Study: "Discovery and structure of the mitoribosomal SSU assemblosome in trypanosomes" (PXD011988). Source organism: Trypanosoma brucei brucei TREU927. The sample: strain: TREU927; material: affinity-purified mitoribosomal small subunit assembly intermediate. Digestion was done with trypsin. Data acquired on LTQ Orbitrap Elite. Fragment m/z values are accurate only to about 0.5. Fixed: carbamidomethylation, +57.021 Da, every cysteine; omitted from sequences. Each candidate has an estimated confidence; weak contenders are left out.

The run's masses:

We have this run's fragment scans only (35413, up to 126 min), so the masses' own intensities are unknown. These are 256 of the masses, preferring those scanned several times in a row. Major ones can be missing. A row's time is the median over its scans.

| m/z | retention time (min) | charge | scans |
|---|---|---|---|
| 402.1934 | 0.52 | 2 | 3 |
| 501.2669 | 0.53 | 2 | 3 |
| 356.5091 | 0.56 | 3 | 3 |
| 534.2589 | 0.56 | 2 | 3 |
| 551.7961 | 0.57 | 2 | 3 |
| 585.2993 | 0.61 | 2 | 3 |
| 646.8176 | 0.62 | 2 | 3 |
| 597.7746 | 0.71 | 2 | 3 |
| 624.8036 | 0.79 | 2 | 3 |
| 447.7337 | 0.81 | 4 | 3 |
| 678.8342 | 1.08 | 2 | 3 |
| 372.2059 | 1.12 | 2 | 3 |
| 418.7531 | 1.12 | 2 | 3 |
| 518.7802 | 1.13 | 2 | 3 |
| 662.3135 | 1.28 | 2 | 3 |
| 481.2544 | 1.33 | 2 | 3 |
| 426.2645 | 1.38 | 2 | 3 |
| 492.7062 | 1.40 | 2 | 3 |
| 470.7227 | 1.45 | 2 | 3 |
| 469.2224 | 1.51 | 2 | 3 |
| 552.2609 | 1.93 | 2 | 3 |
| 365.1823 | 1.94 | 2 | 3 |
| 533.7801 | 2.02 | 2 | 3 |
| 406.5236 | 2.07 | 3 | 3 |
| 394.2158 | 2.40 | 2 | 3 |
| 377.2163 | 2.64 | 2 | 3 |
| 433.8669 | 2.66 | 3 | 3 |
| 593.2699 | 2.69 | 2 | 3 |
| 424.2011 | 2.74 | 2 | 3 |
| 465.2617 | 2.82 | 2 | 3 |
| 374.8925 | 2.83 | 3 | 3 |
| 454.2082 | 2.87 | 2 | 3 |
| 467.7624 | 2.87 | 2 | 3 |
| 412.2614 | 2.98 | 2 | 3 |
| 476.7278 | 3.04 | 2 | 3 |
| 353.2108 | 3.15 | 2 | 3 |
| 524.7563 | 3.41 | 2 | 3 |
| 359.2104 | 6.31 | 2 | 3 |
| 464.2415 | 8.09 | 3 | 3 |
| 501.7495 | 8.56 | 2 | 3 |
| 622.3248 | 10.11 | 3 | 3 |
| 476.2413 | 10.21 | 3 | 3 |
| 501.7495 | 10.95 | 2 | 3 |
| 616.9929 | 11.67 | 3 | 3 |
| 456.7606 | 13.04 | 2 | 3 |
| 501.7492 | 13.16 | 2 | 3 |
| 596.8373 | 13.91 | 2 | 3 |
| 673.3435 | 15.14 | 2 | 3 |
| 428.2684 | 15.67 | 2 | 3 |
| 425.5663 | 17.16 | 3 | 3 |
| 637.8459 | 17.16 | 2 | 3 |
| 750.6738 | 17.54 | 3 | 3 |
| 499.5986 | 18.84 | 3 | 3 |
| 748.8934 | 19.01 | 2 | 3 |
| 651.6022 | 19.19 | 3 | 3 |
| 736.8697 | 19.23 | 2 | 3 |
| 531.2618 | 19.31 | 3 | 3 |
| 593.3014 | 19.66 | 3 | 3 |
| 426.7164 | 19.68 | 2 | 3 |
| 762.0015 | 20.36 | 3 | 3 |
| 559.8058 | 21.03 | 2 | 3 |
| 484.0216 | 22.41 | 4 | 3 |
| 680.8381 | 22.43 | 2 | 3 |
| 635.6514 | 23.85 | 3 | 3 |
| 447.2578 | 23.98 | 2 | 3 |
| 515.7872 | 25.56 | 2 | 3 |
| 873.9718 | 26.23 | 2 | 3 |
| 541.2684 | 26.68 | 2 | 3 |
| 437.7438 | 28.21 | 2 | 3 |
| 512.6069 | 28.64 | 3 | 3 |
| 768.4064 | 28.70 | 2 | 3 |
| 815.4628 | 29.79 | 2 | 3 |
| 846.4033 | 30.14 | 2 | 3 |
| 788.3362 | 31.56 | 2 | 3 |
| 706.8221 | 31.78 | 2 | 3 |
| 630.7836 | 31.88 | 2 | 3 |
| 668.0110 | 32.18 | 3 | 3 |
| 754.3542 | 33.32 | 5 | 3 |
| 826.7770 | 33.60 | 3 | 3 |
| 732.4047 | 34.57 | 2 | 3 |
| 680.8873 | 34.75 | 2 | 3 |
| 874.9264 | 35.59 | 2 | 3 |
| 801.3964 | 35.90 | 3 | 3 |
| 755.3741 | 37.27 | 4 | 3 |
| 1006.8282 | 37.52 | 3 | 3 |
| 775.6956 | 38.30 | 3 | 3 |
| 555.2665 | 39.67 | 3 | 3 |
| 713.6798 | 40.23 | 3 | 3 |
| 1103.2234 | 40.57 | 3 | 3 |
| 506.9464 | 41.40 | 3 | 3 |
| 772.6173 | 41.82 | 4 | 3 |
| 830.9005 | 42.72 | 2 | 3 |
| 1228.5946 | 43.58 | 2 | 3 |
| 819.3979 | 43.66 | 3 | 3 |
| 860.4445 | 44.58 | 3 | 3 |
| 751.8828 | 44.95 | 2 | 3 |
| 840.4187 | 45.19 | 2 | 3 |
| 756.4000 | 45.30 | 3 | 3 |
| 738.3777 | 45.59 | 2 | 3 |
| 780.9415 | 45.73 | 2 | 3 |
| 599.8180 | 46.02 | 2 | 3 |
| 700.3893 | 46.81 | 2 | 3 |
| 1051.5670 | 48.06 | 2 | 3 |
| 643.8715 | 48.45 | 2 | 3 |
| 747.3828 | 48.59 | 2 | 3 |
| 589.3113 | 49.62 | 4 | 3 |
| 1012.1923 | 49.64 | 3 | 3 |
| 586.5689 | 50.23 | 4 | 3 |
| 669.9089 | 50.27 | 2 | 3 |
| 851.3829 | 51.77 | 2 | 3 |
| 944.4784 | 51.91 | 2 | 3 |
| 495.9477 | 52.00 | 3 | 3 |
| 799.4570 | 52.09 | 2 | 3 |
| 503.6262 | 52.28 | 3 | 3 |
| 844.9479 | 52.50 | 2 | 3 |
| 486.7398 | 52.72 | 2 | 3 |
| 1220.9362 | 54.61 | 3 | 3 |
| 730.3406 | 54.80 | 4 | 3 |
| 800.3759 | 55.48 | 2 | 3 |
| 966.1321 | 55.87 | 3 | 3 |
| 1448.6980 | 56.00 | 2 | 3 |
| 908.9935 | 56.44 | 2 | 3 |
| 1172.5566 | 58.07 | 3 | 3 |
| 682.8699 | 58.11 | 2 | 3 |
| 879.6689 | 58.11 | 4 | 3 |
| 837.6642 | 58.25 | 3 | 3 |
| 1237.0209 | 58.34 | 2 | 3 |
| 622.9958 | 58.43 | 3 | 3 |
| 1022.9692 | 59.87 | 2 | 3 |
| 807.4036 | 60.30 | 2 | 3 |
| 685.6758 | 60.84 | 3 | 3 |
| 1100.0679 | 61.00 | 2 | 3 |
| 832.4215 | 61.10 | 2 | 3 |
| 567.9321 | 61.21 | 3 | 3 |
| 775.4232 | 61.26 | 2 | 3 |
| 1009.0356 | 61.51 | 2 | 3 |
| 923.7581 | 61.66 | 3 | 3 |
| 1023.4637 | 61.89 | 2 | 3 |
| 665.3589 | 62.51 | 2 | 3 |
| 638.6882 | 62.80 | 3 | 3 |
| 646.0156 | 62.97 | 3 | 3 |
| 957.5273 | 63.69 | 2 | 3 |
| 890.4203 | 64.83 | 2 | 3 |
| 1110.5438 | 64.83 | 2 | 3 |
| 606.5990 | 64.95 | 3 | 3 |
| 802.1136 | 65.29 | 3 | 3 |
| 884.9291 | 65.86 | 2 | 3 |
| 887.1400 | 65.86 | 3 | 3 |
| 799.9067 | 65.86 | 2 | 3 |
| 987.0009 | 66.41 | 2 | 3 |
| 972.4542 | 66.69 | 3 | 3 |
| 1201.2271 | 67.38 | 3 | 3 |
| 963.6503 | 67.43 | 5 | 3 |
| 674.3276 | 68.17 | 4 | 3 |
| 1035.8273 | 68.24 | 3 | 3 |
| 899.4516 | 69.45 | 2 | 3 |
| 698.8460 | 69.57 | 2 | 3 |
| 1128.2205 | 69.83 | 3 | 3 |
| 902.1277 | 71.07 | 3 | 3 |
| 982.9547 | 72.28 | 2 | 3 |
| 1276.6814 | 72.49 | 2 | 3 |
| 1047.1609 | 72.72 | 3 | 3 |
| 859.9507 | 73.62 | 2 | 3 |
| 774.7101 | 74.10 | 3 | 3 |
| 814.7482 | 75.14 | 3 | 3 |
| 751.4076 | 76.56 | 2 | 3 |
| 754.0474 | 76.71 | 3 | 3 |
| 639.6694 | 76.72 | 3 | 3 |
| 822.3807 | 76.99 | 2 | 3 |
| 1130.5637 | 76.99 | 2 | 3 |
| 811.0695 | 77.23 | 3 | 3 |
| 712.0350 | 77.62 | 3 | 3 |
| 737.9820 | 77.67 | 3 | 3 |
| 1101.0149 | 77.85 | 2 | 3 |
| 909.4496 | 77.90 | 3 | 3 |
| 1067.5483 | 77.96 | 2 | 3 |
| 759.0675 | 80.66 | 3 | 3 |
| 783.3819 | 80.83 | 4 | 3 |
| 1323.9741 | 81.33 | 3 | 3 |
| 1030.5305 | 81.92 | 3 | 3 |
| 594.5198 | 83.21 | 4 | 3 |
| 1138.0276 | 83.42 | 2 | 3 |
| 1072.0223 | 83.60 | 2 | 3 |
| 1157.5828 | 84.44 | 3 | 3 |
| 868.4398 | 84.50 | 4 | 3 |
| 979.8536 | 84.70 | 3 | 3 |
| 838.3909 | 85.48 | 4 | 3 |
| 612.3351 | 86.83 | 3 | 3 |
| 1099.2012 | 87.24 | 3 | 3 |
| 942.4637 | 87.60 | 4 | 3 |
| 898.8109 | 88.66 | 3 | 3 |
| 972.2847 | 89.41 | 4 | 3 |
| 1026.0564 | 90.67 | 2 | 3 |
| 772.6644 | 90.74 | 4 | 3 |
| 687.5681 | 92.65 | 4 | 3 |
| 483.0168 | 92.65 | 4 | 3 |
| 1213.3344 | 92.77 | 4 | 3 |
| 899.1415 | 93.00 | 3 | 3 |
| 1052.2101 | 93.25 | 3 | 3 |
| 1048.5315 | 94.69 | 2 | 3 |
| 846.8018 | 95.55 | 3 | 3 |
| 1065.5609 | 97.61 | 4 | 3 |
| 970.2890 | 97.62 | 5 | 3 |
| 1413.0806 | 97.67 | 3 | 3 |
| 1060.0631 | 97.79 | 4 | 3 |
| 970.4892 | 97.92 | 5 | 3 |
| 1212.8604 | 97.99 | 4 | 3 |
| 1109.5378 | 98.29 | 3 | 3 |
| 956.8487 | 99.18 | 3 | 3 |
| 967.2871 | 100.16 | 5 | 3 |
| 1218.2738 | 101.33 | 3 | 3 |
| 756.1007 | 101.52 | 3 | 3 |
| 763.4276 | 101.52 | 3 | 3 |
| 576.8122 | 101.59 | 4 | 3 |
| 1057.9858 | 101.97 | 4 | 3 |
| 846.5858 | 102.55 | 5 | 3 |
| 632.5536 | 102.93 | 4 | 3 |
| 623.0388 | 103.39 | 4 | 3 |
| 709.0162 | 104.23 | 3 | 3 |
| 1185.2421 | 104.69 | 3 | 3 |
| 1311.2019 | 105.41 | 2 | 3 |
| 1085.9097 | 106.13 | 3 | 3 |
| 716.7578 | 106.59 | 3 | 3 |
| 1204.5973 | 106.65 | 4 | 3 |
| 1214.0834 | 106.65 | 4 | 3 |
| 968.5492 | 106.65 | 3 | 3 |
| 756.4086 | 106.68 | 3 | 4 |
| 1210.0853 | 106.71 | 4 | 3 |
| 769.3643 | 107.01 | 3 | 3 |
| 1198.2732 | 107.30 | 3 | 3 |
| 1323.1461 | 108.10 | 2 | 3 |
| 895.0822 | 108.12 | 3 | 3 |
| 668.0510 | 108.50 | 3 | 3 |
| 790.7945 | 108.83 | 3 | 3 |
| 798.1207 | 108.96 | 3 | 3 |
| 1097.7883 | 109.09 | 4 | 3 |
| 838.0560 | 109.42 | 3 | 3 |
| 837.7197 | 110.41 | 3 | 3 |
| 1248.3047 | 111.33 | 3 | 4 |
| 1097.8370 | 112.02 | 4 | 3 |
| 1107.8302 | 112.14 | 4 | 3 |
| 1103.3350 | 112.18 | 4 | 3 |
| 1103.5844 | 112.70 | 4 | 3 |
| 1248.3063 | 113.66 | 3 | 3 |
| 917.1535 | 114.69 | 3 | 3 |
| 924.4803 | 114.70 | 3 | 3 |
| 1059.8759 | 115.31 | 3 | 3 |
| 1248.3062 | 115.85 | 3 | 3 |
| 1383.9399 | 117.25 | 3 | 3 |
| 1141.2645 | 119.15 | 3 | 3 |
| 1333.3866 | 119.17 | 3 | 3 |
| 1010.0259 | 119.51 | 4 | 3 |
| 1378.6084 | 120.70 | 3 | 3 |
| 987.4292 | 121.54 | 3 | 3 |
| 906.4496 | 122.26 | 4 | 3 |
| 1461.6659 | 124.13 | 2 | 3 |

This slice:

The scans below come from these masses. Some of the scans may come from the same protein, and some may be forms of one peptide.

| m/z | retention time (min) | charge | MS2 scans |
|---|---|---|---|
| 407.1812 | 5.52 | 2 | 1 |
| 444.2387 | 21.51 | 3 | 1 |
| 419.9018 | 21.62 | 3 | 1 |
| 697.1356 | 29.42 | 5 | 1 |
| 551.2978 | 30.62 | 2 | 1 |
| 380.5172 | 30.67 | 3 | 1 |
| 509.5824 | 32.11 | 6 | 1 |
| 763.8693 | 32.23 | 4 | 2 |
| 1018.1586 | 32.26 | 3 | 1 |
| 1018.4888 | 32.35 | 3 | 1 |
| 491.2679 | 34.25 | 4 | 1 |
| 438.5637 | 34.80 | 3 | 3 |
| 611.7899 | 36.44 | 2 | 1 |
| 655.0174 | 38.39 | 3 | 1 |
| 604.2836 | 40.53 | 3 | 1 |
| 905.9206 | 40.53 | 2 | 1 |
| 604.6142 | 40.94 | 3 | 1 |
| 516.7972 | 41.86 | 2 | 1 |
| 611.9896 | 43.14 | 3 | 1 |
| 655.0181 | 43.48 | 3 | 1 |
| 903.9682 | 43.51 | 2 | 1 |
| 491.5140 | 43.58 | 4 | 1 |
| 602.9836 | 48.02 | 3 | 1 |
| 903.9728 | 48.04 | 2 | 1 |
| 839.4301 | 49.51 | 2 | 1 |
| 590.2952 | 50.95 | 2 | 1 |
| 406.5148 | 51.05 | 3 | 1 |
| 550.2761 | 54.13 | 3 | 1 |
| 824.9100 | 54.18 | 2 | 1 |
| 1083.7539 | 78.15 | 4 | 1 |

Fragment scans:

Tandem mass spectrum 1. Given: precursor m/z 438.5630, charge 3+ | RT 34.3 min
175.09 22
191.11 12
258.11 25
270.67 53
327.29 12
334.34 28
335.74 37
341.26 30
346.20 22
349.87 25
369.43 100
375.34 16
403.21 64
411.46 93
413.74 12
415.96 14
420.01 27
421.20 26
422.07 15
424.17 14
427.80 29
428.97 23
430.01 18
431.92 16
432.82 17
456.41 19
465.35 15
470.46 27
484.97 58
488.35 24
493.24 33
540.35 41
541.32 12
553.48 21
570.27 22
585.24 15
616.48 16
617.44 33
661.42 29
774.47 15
Best match: [Gln->pyro-Glu]-QPHFPAIHIDR
Assignment confidence: 99%
Fragment matches:
m/z 175.09: y1
m/z 191.11: b2-H2O
m/z 270.67: y4^2+
m/z 327.29: y5^2+
m/z 346.20: b3
m/z 369.43: y9^3+
m/z 403.21: y3
m/z 411.46: y7^2+
m/z 432.82: precursor-H2O^3+
m/z 456.41: b8^2+
m/z 484.97: y8^2+
m/z 493.24: b4
m/z 540.35: y4
m/z 541.32: y4 13C
m/z 553.48: y9^2+
m/z 570.27: b10^2+
m/z 661.42: b6
m/z 774.47: b7

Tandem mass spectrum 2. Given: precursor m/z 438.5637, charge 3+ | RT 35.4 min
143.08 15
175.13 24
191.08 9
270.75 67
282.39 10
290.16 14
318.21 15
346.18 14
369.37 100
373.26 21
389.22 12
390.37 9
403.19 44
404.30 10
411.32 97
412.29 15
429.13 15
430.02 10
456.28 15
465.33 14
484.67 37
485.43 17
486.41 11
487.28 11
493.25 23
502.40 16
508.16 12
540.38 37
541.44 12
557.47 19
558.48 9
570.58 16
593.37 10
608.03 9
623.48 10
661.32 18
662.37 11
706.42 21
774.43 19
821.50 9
Same precursor as scan 1. Shared peaks include scan 1's b10^2+, y1, y3, y4, y4^2+, y7^2+, y8^2+ and y9^3+.
Best match: [Gln->pyro-Glu]-QPHFPAIHIDR
Assignment confidence: 99%
Fragment matches:
m/z 175.13: y1
m/z 191.08: b2-H2O
m/z 270.75: y4^2+
m/z 290.16: y2
m/z 318.21: a3 or y5-H2O^2+
m/z 346.18: b3
m/z 369.37: y9^3+
m/z 403.19: y3
m/z 404.30: y3 13C
m/z 411.32: y7^2+
m/z 456.28: b8^2+
m/z 484.67: y8^2+
m/z 493.25: b4
m/z 540.38: y4
m/z 541.44: y4 13C
m/z 570.58: b10^2+
m/z 661.32: b6
m/z 706.42: y6-H2O
m/z 774.43: b7
m/z 821.50: y7

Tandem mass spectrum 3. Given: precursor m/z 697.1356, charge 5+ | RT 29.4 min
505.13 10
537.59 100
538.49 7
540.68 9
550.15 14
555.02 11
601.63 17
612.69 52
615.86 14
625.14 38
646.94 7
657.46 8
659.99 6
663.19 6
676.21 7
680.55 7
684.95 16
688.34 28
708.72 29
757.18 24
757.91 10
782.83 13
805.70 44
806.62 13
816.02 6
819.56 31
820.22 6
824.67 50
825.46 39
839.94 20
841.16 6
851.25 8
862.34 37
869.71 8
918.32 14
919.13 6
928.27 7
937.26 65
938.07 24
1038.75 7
Best match: GDTRGDTVDNDHHNLPGAPPPGMFLRPAHSFR
Assignment confidence: 90%
Fragment matches:
m/z 601.63: b17^3+
m/z 612.69: y17^3+
m/z 625.14: b18^3+
m/z 659.99: y11^2+
m/z 688.34: y19^3+
m/z 757.18: y13^2+
m/z 805.70: y14^2+
m/z 824.67: b15^2+
m/z 869.71: y16^2+
m/z 918.32: y17^2+
m/z 937.26: b18^2+

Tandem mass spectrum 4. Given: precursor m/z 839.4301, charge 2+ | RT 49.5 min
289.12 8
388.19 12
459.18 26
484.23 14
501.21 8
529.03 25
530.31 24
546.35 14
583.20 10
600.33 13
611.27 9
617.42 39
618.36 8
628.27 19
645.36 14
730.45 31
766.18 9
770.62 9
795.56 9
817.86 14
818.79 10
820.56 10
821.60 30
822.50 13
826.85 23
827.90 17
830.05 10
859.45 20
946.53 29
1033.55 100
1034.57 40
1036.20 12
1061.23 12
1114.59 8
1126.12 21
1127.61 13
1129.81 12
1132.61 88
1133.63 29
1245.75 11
Best match: FNGNIVSSELSAAVNR
Assignment confidence: 99%
Fragment matches:
m/z 289.12: y2
m/z 388.19: y3
m/z 459.18: y4
m/z 530.31: y5
m/z 546.35: b5
m/z 600.33: y6-NH3
m/z 617.42: y6
m/z 618.36: y6 13C
m/z 628.27: b6-NH3
m/z 645.36: b6
m/z 730.45: y7
m/z 766.18: y15^2+
m/z 859.45: y8
m/z 946.53: y9
m/z 1033.55: y10
m/z 1034.57: y10 13C
m/z 1114.59: y11-H2O
m/z 1132.61: y11
m/z 1133.63: y11 13C
m/z 1245.75: y12

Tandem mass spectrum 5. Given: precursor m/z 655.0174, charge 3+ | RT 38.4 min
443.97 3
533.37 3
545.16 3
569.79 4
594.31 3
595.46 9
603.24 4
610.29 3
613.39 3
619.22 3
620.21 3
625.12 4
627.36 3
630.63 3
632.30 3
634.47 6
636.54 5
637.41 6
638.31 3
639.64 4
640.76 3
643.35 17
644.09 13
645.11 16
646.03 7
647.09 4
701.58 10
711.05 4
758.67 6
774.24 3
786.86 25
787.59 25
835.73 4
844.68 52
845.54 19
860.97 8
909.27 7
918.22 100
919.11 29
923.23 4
Best match: KFN[Deamidated]GNIVSSELSAAVNRR
Assignment confidence: 90%
Other contenders: KFNGN[Deamidated]IVSSELSAAVNRR, probability 5%
Fragment matches (first sequence):
m/z 595.46: y11^2+
m/z 645.11: y12^2+
m/z 701.58: y13^2+ or b14-H2O^2+
m/z 786.86: y15^2+
m/z 844.68: y16^2+
m/z 918.22: y17^2+

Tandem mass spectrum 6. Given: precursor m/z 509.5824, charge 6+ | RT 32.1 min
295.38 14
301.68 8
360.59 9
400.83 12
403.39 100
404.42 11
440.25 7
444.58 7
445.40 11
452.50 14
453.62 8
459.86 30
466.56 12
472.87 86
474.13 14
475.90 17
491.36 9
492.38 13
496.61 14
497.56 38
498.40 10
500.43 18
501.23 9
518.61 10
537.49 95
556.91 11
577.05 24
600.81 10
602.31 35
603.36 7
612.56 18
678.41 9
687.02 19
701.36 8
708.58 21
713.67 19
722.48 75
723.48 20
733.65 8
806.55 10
Best match: GDTVDNDHHNLPGAPPPGMFLRPAHSFR
Assignment confidence: 85%
Other contenders: something unlisted, probability 15%
Fragment matches:
m/z 301.68: b6^2+
m/z 492.38: y8^2+
m/z 537.49: y14^3+
m/z 602.31: b6
m/z 603.36: b6 13C
m/z 612.56: y17^3+
m/z 687.02: b13^2+
m/z 708.58: y12^2+
m/z 722.48: b14^2+

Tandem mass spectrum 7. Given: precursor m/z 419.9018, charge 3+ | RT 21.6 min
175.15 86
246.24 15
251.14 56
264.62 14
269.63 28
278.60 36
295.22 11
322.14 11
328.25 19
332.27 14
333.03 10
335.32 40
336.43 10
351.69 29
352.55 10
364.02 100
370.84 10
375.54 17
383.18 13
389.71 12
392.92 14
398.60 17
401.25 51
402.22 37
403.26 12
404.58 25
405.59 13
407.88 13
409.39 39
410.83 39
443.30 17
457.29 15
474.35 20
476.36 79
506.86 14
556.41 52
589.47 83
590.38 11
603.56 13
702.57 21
Best match: RAQSILDEVAR
Assignment confidence: 99%
Fragment matches:
m/z 175.15: y1
m/z 246.24: y2
m/z 278.60: b5^2+
m/z 295.22: y5^2+
m/z 328.25: a3 or y3-NH3
m/z 335.32: b6^2+
m/z 351.69: y6^2+
m/z 392.92: b7^2+
m/z 443.30: b4
m/z 457.29: b8^2+ or y4-NH3
m/z 474.35: y4
m/z 506.86: b9^2+ or y9-H2O^2+
m/z 556.41: b5
m/z 589.47: y5
m/z 590.38: y5 13C
m/z 702.57: y6

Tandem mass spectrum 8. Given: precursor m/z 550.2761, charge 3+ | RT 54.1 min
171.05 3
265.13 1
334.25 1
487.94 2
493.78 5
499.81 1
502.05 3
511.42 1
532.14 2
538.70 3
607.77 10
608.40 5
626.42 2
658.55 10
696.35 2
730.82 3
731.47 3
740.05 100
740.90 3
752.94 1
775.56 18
Best match: VAYTPDYLDWLHR
Assignment confidence: 99%
Fragment matches:
m/z 171.05: b2
m/z 502.05: y7^2+
m/z 607.77: y9^2+
m/z 658.55: y10^2+
m/z 730.82: y11-H2O^2+
m/z 740.05: y11^2+
m/z 775.56: y12^2+

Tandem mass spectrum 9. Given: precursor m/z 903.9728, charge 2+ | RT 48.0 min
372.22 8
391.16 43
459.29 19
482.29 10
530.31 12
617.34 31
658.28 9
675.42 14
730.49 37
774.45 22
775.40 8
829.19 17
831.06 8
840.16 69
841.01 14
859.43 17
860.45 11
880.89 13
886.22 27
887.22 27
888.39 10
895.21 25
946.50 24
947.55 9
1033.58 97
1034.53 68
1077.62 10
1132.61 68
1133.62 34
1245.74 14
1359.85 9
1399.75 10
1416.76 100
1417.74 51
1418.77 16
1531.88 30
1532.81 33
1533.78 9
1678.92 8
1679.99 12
Against scan 4, this peptide measures about 129.09 Da heavier. Shared peaks include that scan's y5, y6, y7, y8, y9, y10, y11 and y12. Moved by the same mass: that scan's b5 to 675.42 (b6 here), b6 to 774.45 (b7 here).
Best match: KFN[Deamidated]GNIVSSELSAAVNR
Assignment confidence: 95%
Fragment matches:
m/z 391.16: b3
m/z 459.29: y4
m/z 530.31: y5
m/z 617.34: y6
m/z 658.28: b6-NH3
m/z 675.42: b6
m/z 730.49: y7
m/z 774.45: b7
m/z 775.40: b7 13C
m/z 831.06: y16-H2O^2+
m/z 840.16: y16^2+
m/z 859.43: y8
m/z 860.45: y8 13C
m/z 895.21: precursor-H2O^2+
m/z 946.50: y9
m/z 947.55: y9 13C
m/z 1033.58: y10
m/z 1034.53: y10 13C
m/z 1077.62: b10
m/z 1132.61: y11
m/z 1133.62: y11 13C
m/z 1245.74: y12
m/z 1359.85: y13
m/z 1399.75: y14-NH3
m/z 1416.76: y14
m/z 1417.74: y14 13C
m/z 1531.88: y15
m/z 1532.81: y15 13C
m/z 1678.92: y16

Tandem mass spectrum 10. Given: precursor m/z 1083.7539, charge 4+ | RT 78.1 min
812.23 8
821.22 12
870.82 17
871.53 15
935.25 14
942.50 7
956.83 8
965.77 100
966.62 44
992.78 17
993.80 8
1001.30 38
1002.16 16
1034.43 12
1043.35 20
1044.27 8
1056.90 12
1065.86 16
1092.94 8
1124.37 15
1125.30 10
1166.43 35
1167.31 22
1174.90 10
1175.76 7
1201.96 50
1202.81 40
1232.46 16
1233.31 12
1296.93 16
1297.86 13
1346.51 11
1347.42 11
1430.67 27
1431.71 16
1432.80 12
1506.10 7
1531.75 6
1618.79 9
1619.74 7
Best match: KPSYPTSFHYIFTAVEDTVFAPTISTPMEMAGSGGEGHDR picked at isotope +1
Assignment confidence: 90%
Fragment matches:
m/z 821.22: b14^2+
m/z 870.82: b15^2+
m/z 871.53: y9
m/z 935.25: b16^2+
m/z 942.50: y10
m/z 965.77: y19^2+
m/z 992.78: b17^2+ or y20-NH3^2+
m/z 1001.30: y20^2+
m/z 1043.35: b18^2+
m/z 1092.94: b19^2+
m/z 1124.37: y22^2+
m/z 1166.43: b20^2+
m/z 1174.90: y23^2+
m/z 1201.96: b21^2+
m/z 1232.46: y24^2+
m/z 1296.93: y25^2+
m/z 1346.51: y26^2+
m/z 1430.67: y14
m/z 1431.71: y14 13C
m/z 1506.10: y29^2+
m/z 1531.75: y15
m/z 1618.79: y16
m/z 1619.74: y16 13C

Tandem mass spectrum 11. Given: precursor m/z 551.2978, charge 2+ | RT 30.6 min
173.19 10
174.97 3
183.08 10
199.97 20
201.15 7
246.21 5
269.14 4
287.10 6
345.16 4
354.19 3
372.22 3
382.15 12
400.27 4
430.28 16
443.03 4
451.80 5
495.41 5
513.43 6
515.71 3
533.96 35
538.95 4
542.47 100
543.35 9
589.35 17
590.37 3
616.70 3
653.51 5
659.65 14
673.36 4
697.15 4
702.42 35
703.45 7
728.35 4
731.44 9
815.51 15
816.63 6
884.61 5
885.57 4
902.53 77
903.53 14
Relative to scan 7, this peptide measures about 156.10 Da lighter. The peaks in common include that scan's y2, y5 and y6. Shifted by that mass: scan 7's b4 to 287.10 (b3 here), b5 to 400.27 (b4 here).
Best match: AQSILDEVAR
Assignment confidence: 99%
Fragment matches:
m/z 183.08: b2-NH3
m/z 199.97: b2
m/z 246.21: y2
m/z 269.14: b3-H2O
m/z 287.10: b3
m/z 345.16: y3
m/z 372.22: a4
m/z 382.15: b4-H2O
m/z 400.27: b4
m/z 451.80: y8^2+
m/z 495.41: b5-H2O
m/z 513.43: b5
m/z 542.47: precursor-H2O^2+
m/z 589.35: y5
m/z 590.37: y5 13C
m/z 702.42: y6
m/z 703.45: y6 13C
m/z 815.51: y7
m/z 816.63: y7 13C
m/z 884.61: y8-H2O
m/z 902.53: y8
m/z 903.53: y8 13C

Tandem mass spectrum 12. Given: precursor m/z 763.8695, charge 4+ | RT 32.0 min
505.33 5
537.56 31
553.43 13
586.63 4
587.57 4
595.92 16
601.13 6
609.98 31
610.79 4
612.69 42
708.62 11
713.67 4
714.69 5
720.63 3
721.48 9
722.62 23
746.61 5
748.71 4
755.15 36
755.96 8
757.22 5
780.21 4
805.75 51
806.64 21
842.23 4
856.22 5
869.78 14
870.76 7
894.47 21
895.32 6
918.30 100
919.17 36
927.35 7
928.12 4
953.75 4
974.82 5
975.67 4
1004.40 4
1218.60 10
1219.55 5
The same neutral mass as scan 6, at another charge and at about the same time. Recurring here: scan 6's b14^2+, y12^2+, y14^3+ and y17^3+.
Best match: GDTVDNDHHNLPGAPPPGMFLRPAHSFR
Assignment confidence: 90%
Fragment matches:
m/z 537.56: y14^3+
m/z 553.43: b10^2+
m/z 609.98: b11^2+
m/z 612.69: y17^3+
m/z 708.62: y12^2+
m/z 722.62: b14^2+
m/z 805.75: y14^2+
m/z 869.78: y16^2+
m/z 894.47: y24^3+
m/z 918.30: y17^2+
m/z 974.82: y18^2+
m/z 1218.60: b11 or b23^2+

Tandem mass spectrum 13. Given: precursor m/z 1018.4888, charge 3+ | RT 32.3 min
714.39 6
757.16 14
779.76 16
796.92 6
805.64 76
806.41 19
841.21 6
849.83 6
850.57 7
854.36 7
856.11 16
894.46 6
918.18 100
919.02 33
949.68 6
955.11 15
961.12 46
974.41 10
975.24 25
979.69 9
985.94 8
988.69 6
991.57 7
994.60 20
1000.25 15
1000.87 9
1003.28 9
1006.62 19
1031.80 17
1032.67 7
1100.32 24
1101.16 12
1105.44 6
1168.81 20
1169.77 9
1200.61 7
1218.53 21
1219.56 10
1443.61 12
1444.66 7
Best match: GDTVDNDHHNLPGAPPPGMFLRPAHSFR picked at isotope +1
Assignment confidence: 35%
Other contenders: something unlisted, probability 65%
Fragment matches:
m/z 714.39: y6
m/z 757.16: y13^2+
m/z 779.76: y21^3+
m/z 805.64: y14^2+
m/z 841.21: y15^2+
m/z 854.36: b8
m/z 856.11: y23^3+
m/z 918.18: y17^2+
m/z 961.12: y26^3+
m/z 974.41: y18^2+ or b9-NH3
m/z 991.57: b9
m/z 1031.80: y19^2+
m/z 1100.32: y20^2+
m/z 1105.44: b10
m/z 1168.81: y21^2+
m/z 1200.61: b11-H2O
m/z 1218.53: b11
m/z 1219.56: b11 13C
m/z 1443.61: b14
m/z 1444.66: b14 13C

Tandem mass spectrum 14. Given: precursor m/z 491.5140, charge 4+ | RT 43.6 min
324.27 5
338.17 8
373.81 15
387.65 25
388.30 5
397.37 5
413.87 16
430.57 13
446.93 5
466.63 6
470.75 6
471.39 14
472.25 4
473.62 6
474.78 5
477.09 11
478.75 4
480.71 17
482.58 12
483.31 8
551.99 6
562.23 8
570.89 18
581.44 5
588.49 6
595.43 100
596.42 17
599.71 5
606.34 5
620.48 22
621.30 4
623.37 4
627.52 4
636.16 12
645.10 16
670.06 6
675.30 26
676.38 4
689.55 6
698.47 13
Best match: KFN[Deamidated]GNIVSSELSAAVNRR
Assignment confidence: 65%
Other contenders: KFNGN[Deamidated]IVSSELSAAVNRR, probability 15%; something unlisted, probability 20%
Fragment matches (first sequence):
m/z 387.65: b7^2+ or y7^2+
m/z 430.57: y12^3+
m/z 551.99: y10^2+
m/z 562.23: b5
m/z 595.43: y11^2+
m/z 645.10: y12^2+
m/z 675.30: b6
m/z 676.38: b6 13C

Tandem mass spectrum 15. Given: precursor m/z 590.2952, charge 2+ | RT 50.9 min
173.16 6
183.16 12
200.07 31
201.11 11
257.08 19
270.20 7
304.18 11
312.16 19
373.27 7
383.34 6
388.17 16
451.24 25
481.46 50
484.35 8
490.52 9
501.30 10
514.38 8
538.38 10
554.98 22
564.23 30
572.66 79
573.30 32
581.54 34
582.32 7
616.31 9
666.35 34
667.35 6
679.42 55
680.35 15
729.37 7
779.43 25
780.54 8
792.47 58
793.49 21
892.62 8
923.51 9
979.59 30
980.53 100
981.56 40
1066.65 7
Best match: AQGMLDLFER
Assignment confidence: 99%
Fragment matches:
m/z 183.16: b2-NH3
m/z 200.07: b2
m/z 257.08: b3
m/z 304.18: y2
m/z 388.17: b4
m/z 451.24: y3
m/z 484.35: b5-NH3
m/z 501.30: b5
m/z 554.98: y9^2+
m/z 564.23: y4
m/z 581.54: precursor-H2O^2+
m/z 616.31: b6
m/z 679.42: y5
m/z 680.35: y5 13C
m/z 729.37: b7
m/z 792.47: y6
m/z 793.49: y6 13C
m/z 923.51: y7
m/z 980.53: y8
m/z 981.56: y8 13C

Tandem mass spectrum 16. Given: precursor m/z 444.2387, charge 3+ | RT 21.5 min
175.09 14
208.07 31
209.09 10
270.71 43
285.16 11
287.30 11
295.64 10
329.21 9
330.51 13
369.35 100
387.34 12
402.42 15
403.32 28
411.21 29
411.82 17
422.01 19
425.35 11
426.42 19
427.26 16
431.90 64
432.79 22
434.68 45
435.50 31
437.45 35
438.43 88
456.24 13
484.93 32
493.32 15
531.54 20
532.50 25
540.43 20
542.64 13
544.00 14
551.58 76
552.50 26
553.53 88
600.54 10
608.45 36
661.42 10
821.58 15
Relative to scan 2, the neutral mass is about 17.03 Da heavier. The peaks in common include scan 2's y1, y3, y4, y4^2+, y7, y7^2+, y8^2+ and y9^3+.
Best match: QPHFPAIHIDR
Assignment confidence: 99%
Fragment matches:
m/z 175.09: y1
m/z 270.71: y4^2+
m/z 369.35: y9^3+
m/z 387.34: b7-H2O^2+
m/z 403.32: y3
m/z 411.21: y7^2+
m/z 438.43: precursor-H2O^3+
m/z 484.93: y8^2+
m/z 493.32: b4-NH3
m/z 540.43: y4
m/z 553.53: y9^2+
m/z 821.58: y7

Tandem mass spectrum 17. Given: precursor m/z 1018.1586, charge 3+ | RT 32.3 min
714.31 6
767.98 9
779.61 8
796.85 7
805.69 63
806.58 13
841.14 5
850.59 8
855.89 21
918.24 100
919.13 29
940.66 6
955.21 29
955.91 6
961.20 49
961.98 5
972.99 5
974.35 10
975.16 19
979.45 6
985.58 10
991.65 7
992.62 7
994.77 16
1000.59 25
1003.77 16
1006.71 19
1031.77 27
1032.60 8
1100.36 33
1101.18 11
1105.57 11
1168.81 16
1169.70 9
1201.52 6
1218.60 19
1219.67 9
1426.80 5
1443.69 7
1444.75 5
Best match: GDTVDNDHHNLPGAPPPGMFLRPAHSFR
Assignment confidence: 90%
Fragment matches:
m/z 714.31: y6
m/z 779.61: y21^3+
m/z 805.69: y14^2+
m/z 841.14: y15^2+
m/z 855.89: y23^3+
m/z 918.24: y17^2+
m/z 961.20: y26^3+
m/z 974.35: b9-NH3 or y18^2+
m/z 1031.77: y19^2+
m/z 1100.36: y20^2+
m/z 1105.57: b10
m/z 1168.81: y21^2+
m/z 1201.52: b11-NH3
m/z 1218.60: b11 or b23^2+
m/z 1443.69: b14
m/z 1444.75: b14 13C

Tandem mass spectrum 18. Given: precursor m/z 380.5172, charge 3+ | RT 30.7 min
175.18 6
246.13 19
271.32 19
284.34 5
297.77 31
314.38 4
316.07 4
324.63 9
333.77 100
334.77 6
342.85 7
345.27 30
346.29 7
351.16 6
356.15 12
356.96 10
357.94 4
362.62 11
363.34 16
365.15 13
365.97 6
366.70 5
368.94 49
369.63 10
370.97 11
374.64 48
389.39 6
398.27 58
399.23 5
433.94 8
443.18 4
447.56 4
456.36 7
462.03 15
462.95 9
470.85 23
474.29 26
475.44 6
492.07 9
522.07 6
Compared with scan 11, this peptide measures about 37.95 Da heavier. Recurring here: that scan's y2 and y3. Moved by the same mass, divided by the ion's charge: that scan's y8^2+ to 470.85.
Best match: AQSILDEVAR, carrying a calcium ion in place of two protons (+37.947 Da) at an undetermined site
Assignment confidence: 90%
Fragment matches:
m/z 175.18: y1
m/z 246.13: y2
m/z 314.38: y5^2+
m/z 324.63: b6-H2O^2+
m/z 333.77: b6^2+
m/z 345.27: y3
m/z 370.97: y6^2+
m/z 374.64: precursor-H2O^3+
m/z 398.27: b7^2+
m/z 456.36: y4-H2O
m/z 470.85: y8^2+
m/z 474.29: y4
m/z 475.44: y4 13C

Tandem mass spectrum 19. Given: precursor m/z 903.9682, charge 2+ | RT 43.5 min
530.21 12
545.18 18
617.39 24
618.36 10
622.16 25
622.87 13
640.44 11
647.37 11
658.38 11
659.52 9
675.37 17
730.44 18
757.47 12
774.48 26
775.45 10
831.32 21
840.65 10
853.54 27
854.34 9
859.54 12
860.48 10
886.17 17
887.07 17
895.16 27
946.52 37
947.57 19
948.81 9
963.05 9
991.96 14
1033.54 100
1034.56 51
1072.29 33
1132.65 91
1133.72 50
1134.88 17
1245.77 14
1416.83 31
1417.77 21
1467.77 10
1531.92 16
Same precursor as scan 9, but 5 min earlier. Recurring here: that scan's y7, y8, y9, y10, y11, y12, y14 and y15.
Best match: KFN[Deamidated]GNIVSSELSAAVNR
Assignment confidence: 85%
Other contenders: KFNGN[Deamidated]IVSSELSAAVNR, probability 10%
Fragment matches (first sequence):
m/z 530.21: y5
m/z 545.18: b5-NH3
m/z 617.39: y6
m/z 618.36: y6 13C
m/z 647.37: a6
m/z 658.38: b6-NH3
m/z 675.37: b6
m/z 730.44: y7
m/z 757.47: b7-NH3
m/z 774.48: b7
m/z 775.45: b7 13C
m/z 859.54: y8
m/z 895.16: precursor-H2O^2+
m/z 946.52: y9
m/z 947.57: y9 13C
m/z 1033.54: y10
m/z 1034.56: y10 13C
m/z 1132.65: y11
m/z 1133.72: y11 13C
m/z 1245.77: y12
m/z 1416.83: y14
m/z 1417.77: y14 13C
m/z 1531.92: y15

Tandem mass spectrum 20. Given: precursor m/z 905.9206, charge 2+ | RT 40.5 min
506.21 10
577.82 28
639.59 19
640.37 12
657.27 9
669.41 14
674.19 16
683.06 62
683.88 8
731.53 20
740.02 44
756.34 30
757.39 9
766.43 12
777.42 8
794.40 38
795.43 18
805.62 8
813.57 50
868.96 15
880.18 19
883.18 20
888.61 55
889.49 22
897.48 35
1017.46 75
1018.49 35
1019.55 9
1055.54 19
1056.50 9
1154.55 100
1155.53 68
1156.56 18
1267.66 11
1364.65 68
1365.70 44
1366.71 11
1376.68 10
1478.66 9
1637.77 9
Best match: GQFNPIHNFSYAMER
Assignment confidence: 99%
Fragment matches:
m/z 506.21: y4
m/z 577.82: y9^2+
m/z 657.27: b6
m/z 669.41: y5
m/z 683.06: y11^2+
m/z 740.02: y12^2+
m/z 756.34: y6
m/z 757.39: y6 13C
m/z 766.43: a7
m/z 777.42: b7-NH3
m/z 794.40: b7
m/z 795.43: b7 13C
m/z 813.57: y13^2+
m/z 1017.46: y8
m/z 1018.49: y8 13C
m/z 1055.54: b9
m/z 1056.50: b9 13C
m/z 1154.55: y9
m/z 1155.53: y9 13C
m/z 1267.66: y10
m/z 1364.65: y11
m/z 1365.70: y11 13C
m/z 1376.68: b12
m/z 1478.66: y12

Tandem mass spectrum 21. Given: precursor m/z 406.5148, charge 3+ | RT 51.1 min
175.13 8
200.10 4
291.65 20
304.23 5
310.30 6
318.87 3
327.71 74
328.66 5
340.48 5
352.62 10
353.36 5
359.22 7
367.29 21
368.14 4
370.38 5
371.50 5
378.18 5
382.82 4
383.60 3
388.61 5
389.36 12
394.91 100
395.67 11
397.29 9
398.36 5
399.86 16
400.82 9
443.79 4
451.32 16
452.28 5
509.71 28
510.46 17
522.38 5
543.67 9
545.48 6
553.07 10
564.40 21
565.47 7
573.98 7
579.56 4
Against scan 15, the neutral mass is about 37.95 Da heavier. The peaks in common include scan 15's b2, y2, y3 and y4. Shifted by that mass, divided by the ion's charge: scan 15's y9^2+ to 573.98.
Best match: AQGMLDLFER + a calcium ion in place of two protons (+37.947 Da) (site open)
Assignment confidence: 90%
Fragment matches:
m/z 175.13: y1
m/z 200.10: b2
m/z 304.23: y2
m/z 327.71: b6^2+
m/z 359.22: y5^2+
m/z 451.32: y3
m/z 452.28: y3 13C
m/z 509.71: y8^2+
m/z 564.40: y4
m/z 565.47: y4 13C
m/z 573.98: y9^2+

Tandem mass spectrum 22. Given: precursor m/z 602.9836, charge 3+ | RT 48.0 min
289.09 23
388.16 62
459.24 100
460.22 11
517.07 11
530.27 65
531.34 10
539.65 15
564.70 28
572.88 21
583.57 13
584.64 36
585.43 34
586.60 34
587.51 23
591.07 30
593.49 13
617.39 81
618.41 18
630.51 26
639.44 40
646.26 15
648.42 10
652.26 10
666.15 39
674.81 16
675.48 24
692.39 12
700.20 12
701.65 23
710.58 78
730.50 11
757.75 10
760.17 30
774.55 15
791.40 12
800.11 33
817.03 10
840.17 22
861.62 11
The same neutral mass as scan 9, at another charge and at about the same time. Recurring here: that scan's y4, y5, y6, y7 and y16^2+.
Best match: KFN[Deamidated]GNIVSSELSAAVNR
Assignment confidence: 80%
Other contenders: KFNGN[Deamidated]IVSSELSAAVNR, probability 15%
Fragment matches (first sequence):
m/z 289.09: y2
m/z 388.16: y3
m/z 459.24: y4
m/z 460.22: y4 13C
m/z 530.27: y5
m/z 531.34: y5 13C
m/z 617.39: y6
m/z 618.41: y6 13C
m/z 630.51: b12-H2O^2+
m/z 639.44: b12^2+
m/z 674.81: b13^2+
m/z 710.58: b14^2+
m/z 730.50: y7
m/z 760.17: b15^2+
m/z 817.03: b16^2+
m/z 840.17: y16^2+

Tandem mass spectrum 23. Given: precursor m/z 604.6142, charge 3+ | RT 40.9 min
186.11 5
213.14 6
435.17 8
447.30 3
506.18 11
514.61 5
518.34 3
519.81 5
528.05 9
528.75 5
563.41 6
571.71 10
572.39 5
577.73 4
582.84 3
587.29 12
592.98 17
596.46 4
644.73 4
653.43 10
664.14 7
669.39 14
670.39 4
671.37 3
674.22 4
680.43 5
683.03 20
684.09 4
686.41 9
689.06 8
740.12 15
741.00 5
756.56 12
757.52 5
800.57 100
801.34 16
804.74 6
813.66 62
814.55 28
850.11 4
Best match: GQFNPIHNFSYAMER picked at isotope +1
Assignment confidence: 90%
Fragment matches:
m/z 186.11: b2
m/z 435.17: y3
m/z 447.30: b4
m/z 506.18: y4
m/z 528.05: b9^2+
m/z 571.71: b10^2+
m/z 577.73: y9^2+
m/z 653.43: b11^2+
m/z 669.39: y5
m/z 670.39: y5 13C
m/z 683.03: y11^2+
m/z 689.06: b12^2+
m/z 740.12: y12^2+
m/z 756.56: y6
m/z 757.52: y6 13C
m/z 813.66: y13^2+

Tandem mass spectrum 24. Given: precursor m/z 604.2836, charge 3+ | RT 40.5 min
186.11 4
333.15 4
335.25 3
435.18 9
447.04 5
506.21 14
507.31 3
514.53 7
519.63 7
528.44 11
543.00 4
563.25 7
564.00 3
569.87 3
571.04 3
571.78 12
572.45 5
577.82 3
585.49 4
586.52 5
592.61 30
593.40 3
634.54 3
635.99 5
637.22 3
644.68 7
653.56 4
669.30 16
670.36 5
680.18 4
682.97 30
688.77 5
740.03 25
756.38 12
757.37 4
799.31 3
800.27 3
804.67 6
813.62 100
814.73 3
The same neutral mass as scan 20, at another charge and at about the same time. The peaks in common include that scan's y4, y5, y6, y9^2+, y11^2+, y12^2+ and y13^2+.
Best match: GQFNPIHNFSYAMER
Assignment confidence: 99%
Fragment matches:
m/z 186.11: b2
m/z 333.15: b3
m/z 435.18: y3
m/z 506.21: y4
m/z 507.31: y4 13C
m/z 528.44: b9^2+
m/z 571.78: b10^2+
m/z 577.82: y9^2+
m/z 669.30: y5
m/z 670.36: y5 13C
m/z 682.97: y11^2+
m/z 688.77: b12^2+
m/z 740.03: y12^2+
m/z 756.38: y6
m/z 757.37: y6 13C
m/z 813.62: y13^2+

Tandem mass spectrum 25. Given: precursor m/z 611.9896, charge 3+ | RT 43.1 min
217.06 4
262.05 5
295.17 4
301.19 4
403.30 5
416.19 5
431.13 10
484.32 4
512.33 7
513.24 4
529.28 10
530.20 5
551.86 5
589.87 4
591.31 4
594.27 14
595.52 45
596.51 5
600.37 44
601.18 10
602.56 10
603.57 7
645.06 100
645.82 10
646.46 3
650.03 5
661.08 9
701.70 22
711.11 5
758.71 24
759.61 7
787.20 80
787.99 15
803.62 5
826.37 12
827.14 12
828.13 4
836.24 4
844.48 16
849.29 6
Relative to scan 5, the neutral mass is about 129.08 Da lighter. Shared peaks include that scan's y11^2+, y12^2+ and y15^2+.
Best match: FNGNIVSSELSAAVNRR
Assignment confidence: 90%
Fragment matches:
m/z 262.05: b2
m/z 301.19: b3-H2O
m/z 416.19: b4-NH3
m/z 529.28: b5-NH3
m/z 530.20: b5-NH3 13C
m/z 551.86: y10^2+
m/z 595.52: y11^2+
m/z 645.06: y12^2+
m/z 701.70: y13^2+
m/z 758.71: y14^2+
m/z 787.20: y15^2+

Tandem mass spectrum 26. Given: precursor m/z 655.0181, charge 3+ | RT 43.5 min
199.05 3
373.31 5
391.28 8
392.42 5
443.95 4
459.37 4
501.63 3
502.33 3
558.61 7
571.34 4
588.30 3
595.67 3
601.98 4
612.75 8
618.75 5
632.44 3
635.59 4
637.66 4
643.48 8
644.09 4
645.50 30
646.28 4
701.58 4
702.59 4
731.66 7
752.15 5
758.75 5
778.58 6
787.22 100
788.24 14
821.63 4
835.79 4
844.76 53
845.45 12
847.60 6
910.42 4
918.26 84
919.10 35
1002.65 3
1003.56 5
Best match: KFNGNIVSSELSAAVN[Deamidated]RR
Assignment confidence: 45%
Other contenders: KFN[Deamidated]GNIVSSELSAAVNRR, probability 30%; something unlisted, probability 25%
Fragment matches (first sequence):
m/z 612.75: y17^3+
m/z 645.50: y12^2+
m/z 787.22: y15^2+
m/z 844.76: y16^2+
m/z 918.26: y17^2+

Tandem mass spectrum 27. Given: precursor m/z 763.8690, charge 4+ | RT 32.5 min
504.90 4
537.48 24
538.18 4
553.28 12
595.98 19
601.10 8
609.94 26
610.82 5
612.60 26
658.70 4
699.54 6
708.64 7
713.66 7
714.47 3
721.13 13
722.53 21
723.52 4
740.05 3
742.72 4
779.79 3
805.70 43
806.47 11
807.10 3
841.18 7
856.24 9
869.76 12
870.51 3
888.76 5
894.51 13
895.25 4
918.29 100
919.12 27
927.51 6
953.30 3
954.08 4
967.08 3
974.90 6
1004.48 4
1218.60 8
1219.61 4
The same precursor as scan 12. The peaks in common include that scan's b11^2+, b14^2+, y14^2+, y14^3+, y16^2+, y17^2+, y17^3+ and y24^3+.
Best match: GDTVDNDHHNLPGAPPPGMFLRPAHSFR
Assignment confidence: 90%
Fragment matches:
m/z 537.48: y14^3+
m/z 553.28: b10^2+
m/z 609.94: b11^2+
m/z 612.60: y17^3+
m/z 722.53: b14^2+
m/z 805.70: y14^2+
m/z 841.18: y15^2+
m/z 869.76: y16^2+
m/z 870.51: y7
m/z 894.51: y24^3+
m/z 918.29: y17^2+
m/z 1218.60: b11 or b23^2+

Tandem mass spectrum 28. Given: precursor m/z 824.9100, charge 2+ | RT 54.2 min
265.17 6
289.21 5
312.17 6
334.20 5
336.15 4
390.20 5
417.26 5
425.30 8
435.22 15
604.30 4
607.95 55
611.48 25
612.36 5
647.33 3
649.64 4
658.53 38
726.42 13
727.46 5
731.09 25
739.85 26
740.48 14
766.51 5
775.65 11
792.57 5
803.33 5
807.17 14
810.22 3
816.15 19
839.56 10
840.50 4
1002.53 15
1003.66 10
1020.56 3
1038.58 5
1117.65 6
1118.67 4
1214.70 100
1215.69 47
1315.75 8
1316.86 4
The same neutral mass as scan 8, at another charge and at about the same time. Shared peaks include scan 8's y9^2+, y10^2+, y11^2+ and y12^2+.
Best match: VAYTPDYLDWLHR
Assignment confidence: 99%
Fragment matches:
m/z 312.17: y2
m/z 334.20: b3
m/z 417.26: b4-H2O
m/z 425.30: y3
m/z 435.22: b4
m/z 607.95: y9^2+
m/z 611.48: y4
m/z 612.36: y4 13C
m/z 647.33: b6
m/z 658.53: y10^2+
m/z 726.42: y5
m/z 727.46: y5 13C
m/z 731.09: y11-H2O^2+
m/z 739.85: y11^2+
m/z 766.51: y12-H2O^2+
m/z 775.65: y12^2+
m/z 792.57: b7-H2O
m/z 816.15: precursor-H2O^2+
m/z 839.56: y6
m/z 840.50: y6 13C
m/z 1002.53: y7
m/z 1003.66: y7 13C
m/z 1020.56: b9-H2O
m/z 1038.58: b9
m/z 1117.65: y8
m/z 1118.67: y8 13C
m/z 1214.70: y9
m/z 1215.69: y9 13C
m/z 1315.75: y10
m/z 1316.86: y10 13C

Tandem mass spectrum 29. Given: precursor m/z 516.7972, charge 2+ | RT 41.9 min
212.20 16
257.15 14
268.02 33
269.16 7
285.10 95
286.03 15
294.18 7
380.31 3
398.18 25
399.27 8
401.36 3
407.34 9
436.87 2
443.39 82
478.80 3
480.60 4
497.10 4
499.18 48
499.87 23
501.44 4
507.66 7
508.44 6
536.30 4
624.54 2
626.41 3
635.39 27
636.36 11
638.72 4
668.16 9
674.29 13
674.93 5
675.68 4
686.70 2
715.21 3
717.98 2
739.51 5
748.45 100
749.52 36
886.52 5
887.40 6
Best match: FHLVELFK
Assignment confidence: 99%
Fragment matches:
m/z 257.15: a2
m/z 285.10: b2
m/z 294.18: y2
m/z 380.31: b3-H2O
m/z 398.18: b3
m/z 399.27: b3 13C
m/z 407.34: y3
m/z 443.39: y7^2+
m/z 536.30: y4
m/z 626.41: b5
m/z 635.39: y5
m/z 636.36: y5 13C
m/z 739.51: b6
m/z 748.45: y6
m/z 749.52: y6 13C
m/z 886.52: b7

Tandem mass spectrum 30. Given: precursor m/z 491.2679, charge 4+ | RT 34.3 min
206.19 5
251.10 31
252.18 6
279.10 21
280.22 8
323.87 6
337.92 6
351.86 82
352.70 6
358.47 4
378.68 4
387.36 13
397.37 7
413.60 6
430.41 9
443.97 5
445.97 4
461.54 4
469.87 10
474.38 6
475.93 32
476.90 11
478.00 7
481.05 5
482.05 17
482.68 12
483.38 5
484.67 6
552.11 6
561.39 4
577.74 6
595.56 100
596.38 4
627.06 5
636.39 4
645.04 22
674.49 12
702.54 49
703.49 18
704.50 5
Best match: KFNGNIVSSELSAAVNRR
Assignment confidence: 99%
Fragment matches:
m/z 387.36: b7^2+ or y7^2+
m/z 430.41: y12^3+ or b4-NH3
m/z 474.38: b9^2+
m/z 561.39: b5
m/z 595.56: y11^2+ or b11^2+
m/z 645.04: y12^2+
m/z 674.49: b13^2+ or b6

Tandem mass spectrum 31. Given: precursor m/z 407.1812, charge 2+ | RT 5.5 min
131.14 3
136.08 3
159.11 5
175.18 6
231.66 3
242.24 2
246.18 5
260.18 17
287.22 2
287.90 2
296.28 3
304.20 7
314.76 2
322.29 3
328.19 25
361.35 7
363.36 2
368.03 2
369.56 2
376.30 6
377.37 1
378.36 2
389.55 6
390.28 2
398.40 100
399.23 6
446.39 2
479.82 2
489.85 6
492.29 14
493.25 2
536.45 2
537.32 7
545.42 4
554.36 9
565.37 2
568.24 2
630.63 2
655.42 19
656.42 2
Best match: GTYMDAR
Assignment confidence: 99%
Fragment matches:
m/z 131.14: a2
m/z 136.08: immonium Y
m/z 159.11: b2
m/z 175.18: y1
m/z 246.18: y2
m/z 304.20: b3-H2O
m/z 322.29: b3
m/z 328.19: y5^2+
m/z 361.35: y3
m/z 398.40: precursor-H2O^2+
m/z 492.29: y4
m/z 493.25: y4 13C
m/z 568.24: b5
m/z 655.42: y5
m/z 656.42: y5 13C

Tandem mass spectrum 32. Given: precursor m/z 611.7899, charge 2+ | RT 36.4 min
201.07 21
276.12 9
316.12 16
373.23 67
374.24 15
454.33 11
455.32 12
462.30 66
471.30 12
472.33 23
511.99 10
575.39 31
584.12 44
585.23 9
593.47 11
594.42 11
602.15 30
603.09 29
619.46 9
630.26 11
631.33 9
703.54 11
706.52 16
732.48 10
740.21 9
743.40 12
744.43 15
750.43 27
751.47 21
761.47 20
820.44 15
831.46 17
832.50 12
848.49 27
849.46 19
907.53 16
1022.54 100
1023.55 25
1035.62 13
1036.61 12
Best match: SLDSNMIWEK
Assignment confidence: 99%
Fragment matches:
m/z 201.07: b2
m/z 276.12: y2
m/z 316.12: b3
m/z 454.33: y7^2+
m/z 462.30: y3
m/z 511.99: y8^2+
m/z 575.39: y4
m/z 630.26: b6-H2O
m/z 706.52: y5
m/z 743.40: b7-H2O
m/z 744.43: b7-NH3
m/z 761.47: b7
m/z 820.44: y6
m/z 907.53: y7
m/z 1022.54: y8
m/z 1023.55: y8 13C

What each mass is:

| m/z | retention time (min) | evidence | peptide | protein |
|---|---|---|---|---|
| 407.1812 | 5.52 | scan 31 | GTYMDAR | Mitochondrial SSU ribosomal protein (Q386Q7) |
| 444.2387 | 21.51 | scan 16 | QPHFPAIHIDR | Mitochondrial SSU ribosomal protein (Q386Q7) |
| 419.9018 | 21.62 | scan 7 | RAQSILDEVAR | Mitochondrial SSU ribosomal protein (Q386Q7) |
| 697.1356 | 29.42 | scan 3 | GDTRGDTVDNDHHNLPGAPPPGMFLRPAHSFR | Mitochondrial SSU ribosomal protein (Q386Q7) |
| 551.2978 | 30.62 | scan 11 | AQSILDEVAR | Mitochondrial SSU ribosomal protein (Q386Q7) |
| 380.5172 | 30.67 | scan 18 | AQSILDEVAR + a calcium ion in place of two protons (+37.947 Da) (site open) | Mitochondrial SSU ribosomal protein (Q386Q7) |
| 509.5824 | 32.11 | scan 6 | GDTVDNDHHNLPGAPPPGMFLRPAHSFR | Mitochondrial SSU ribosomal protein (Q386Q7) |
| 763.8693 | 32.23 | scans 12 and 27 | GDTVDNDHHNLPGAPPPGMFLRPAHSFR | Mitochondrial SSU ribosomal protein (Q386Q7) |
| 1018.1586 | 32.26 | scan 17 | GDTVDNDHHNLPGAPPPGMFLRPAHSFR | Mitochondrial SSU ribosomal protein (Q386Q7) |
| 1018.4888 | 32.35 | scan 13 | GDTVDNDHHNLPGAPPPGMFLRPAHSFR picked at isotope +1 (only a guess) | Mitochondrial SSU ribosomal protein (Q386Q7), if the peptide is right |
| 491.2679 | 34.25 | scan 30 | KFNGNIVSSELSAAVNRR | Mitochondrial SSU ribosomal protein (Q386Q7) |
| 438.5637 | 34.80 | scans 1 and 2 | [Gln->pyro-Glu]-QPHFPAIHIDR | Mitochondrial SSU ribosomal protein (Q386Q7) |
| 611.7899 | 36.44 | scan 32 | SLDSNMIWEK | Mitochondrial SSU ribosomal protein (Q386Q7) |
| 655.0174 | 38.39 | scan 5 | KFN[Deamidated]GNIVSSELSAAVNRR (site uncertain) | Mitochondrial SSU ribosomal protein (Q386Q7) |
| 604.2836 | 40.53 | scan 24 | GQFNPIHNFSYAMER | Mitochondrial SSU ribosomal protein (Q386Q7) |
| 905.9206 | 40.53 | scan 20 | GQFNPIHNFSYAMER | Mitochondrial SSU ribosomal protein (Q386Q7) |
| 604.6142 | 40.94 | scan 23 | GQFNPIHNFSYAMER picked at isotope +1 | Mitochondrial SSU ribosomal protein (Q386Q7) |
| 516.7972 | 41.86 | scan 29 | FHLVELFK | Mitochondrial SSU ribosomal protein (Q386Q7) |
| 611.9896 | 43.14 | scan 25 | FNGNIVSSELSAAVNRR | Mitochondrial SSU ribosomal protein (Q386Q7) |
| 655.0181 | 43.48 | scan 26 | KFNGNIVSSELSAAVN[Deamidated]RR (only a guess) | Mitochondrial SSU ribosomal protein (Q386Q7), if the peptide is right |
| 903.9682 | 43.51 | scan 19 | KFN[Deamidated]GNIVSSELSAAVNR (site uncertain) | Mitochondrial SSU ribosomal protein (Q386Q7) |
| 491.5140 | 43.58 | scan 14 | KFN[Deamidated]GNIVSSELSAAVNRR (uncertain) | Mitochondrial SSU ribosomal protein (Q386Q7), if the peptide is right |
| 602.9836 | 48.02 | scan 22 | KFN[Deamidated]GNIVSSELSAAVNR (site uncertain) | Mitochondrial SSU ribosomal protein (Q386Q7) |
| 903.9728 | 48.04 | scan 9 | KFN[Deamidated]GNIVSSELSAAVNR | Mitochondrial SSU ribosomal protein (Q386Q7) |
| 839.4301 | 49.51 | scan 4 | FNGNIVSSELSAAVNR | Mitochondrial SSU ribosomal protein (Q386Q7) |
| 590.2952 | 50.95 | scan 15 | AQGMLDLFER | Mitochondrial SSU ribosomal protein (Q386Q7) |
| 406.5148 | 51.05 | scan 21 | AQGMLDLFER and a calcium ion in place of two protons (+37.947 Da), position not fixed by the fragments | Mitochondrial SSU ribosomal protein (Q386Q7) |
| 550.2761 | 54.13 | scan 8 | VAYTPDYLDWLHR | Mitochondrial SSU ribosomal protein (Q386Q7) |
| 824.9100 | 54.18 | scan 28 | VAYTPDYLDWLHR | Mitochondrial SSU ribosomal protein (Q386Q7) |
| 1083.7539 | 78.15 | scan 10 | KPSYPTSFHYIFTAVEDTVFAPTISTPMEMAGSGGEGHDR picked at isotope +1 | Mitochondrial SSU ribosomal protein (Q386Q7) |

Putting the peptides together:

- Scans 1, 2, 3, 4, 5, 6, 7, 8, 9, 10, 11, 12, 15, 16, 17, 18, 19, 20, 21, 22, 23, 24, 25, 27, 28, 29, 30, 31 and 32: 16 peptides of Mitochondrial SSU ribosomal protein (Tb11.02.0130, Q386Q7). These scans cover residues 37-51, 73-85, 91-97, 103-120, 125-156, 166-197, 201-208, 215-224 and 236-275 of its 747 residues. Scans 13, 14 and 26 may belong here too.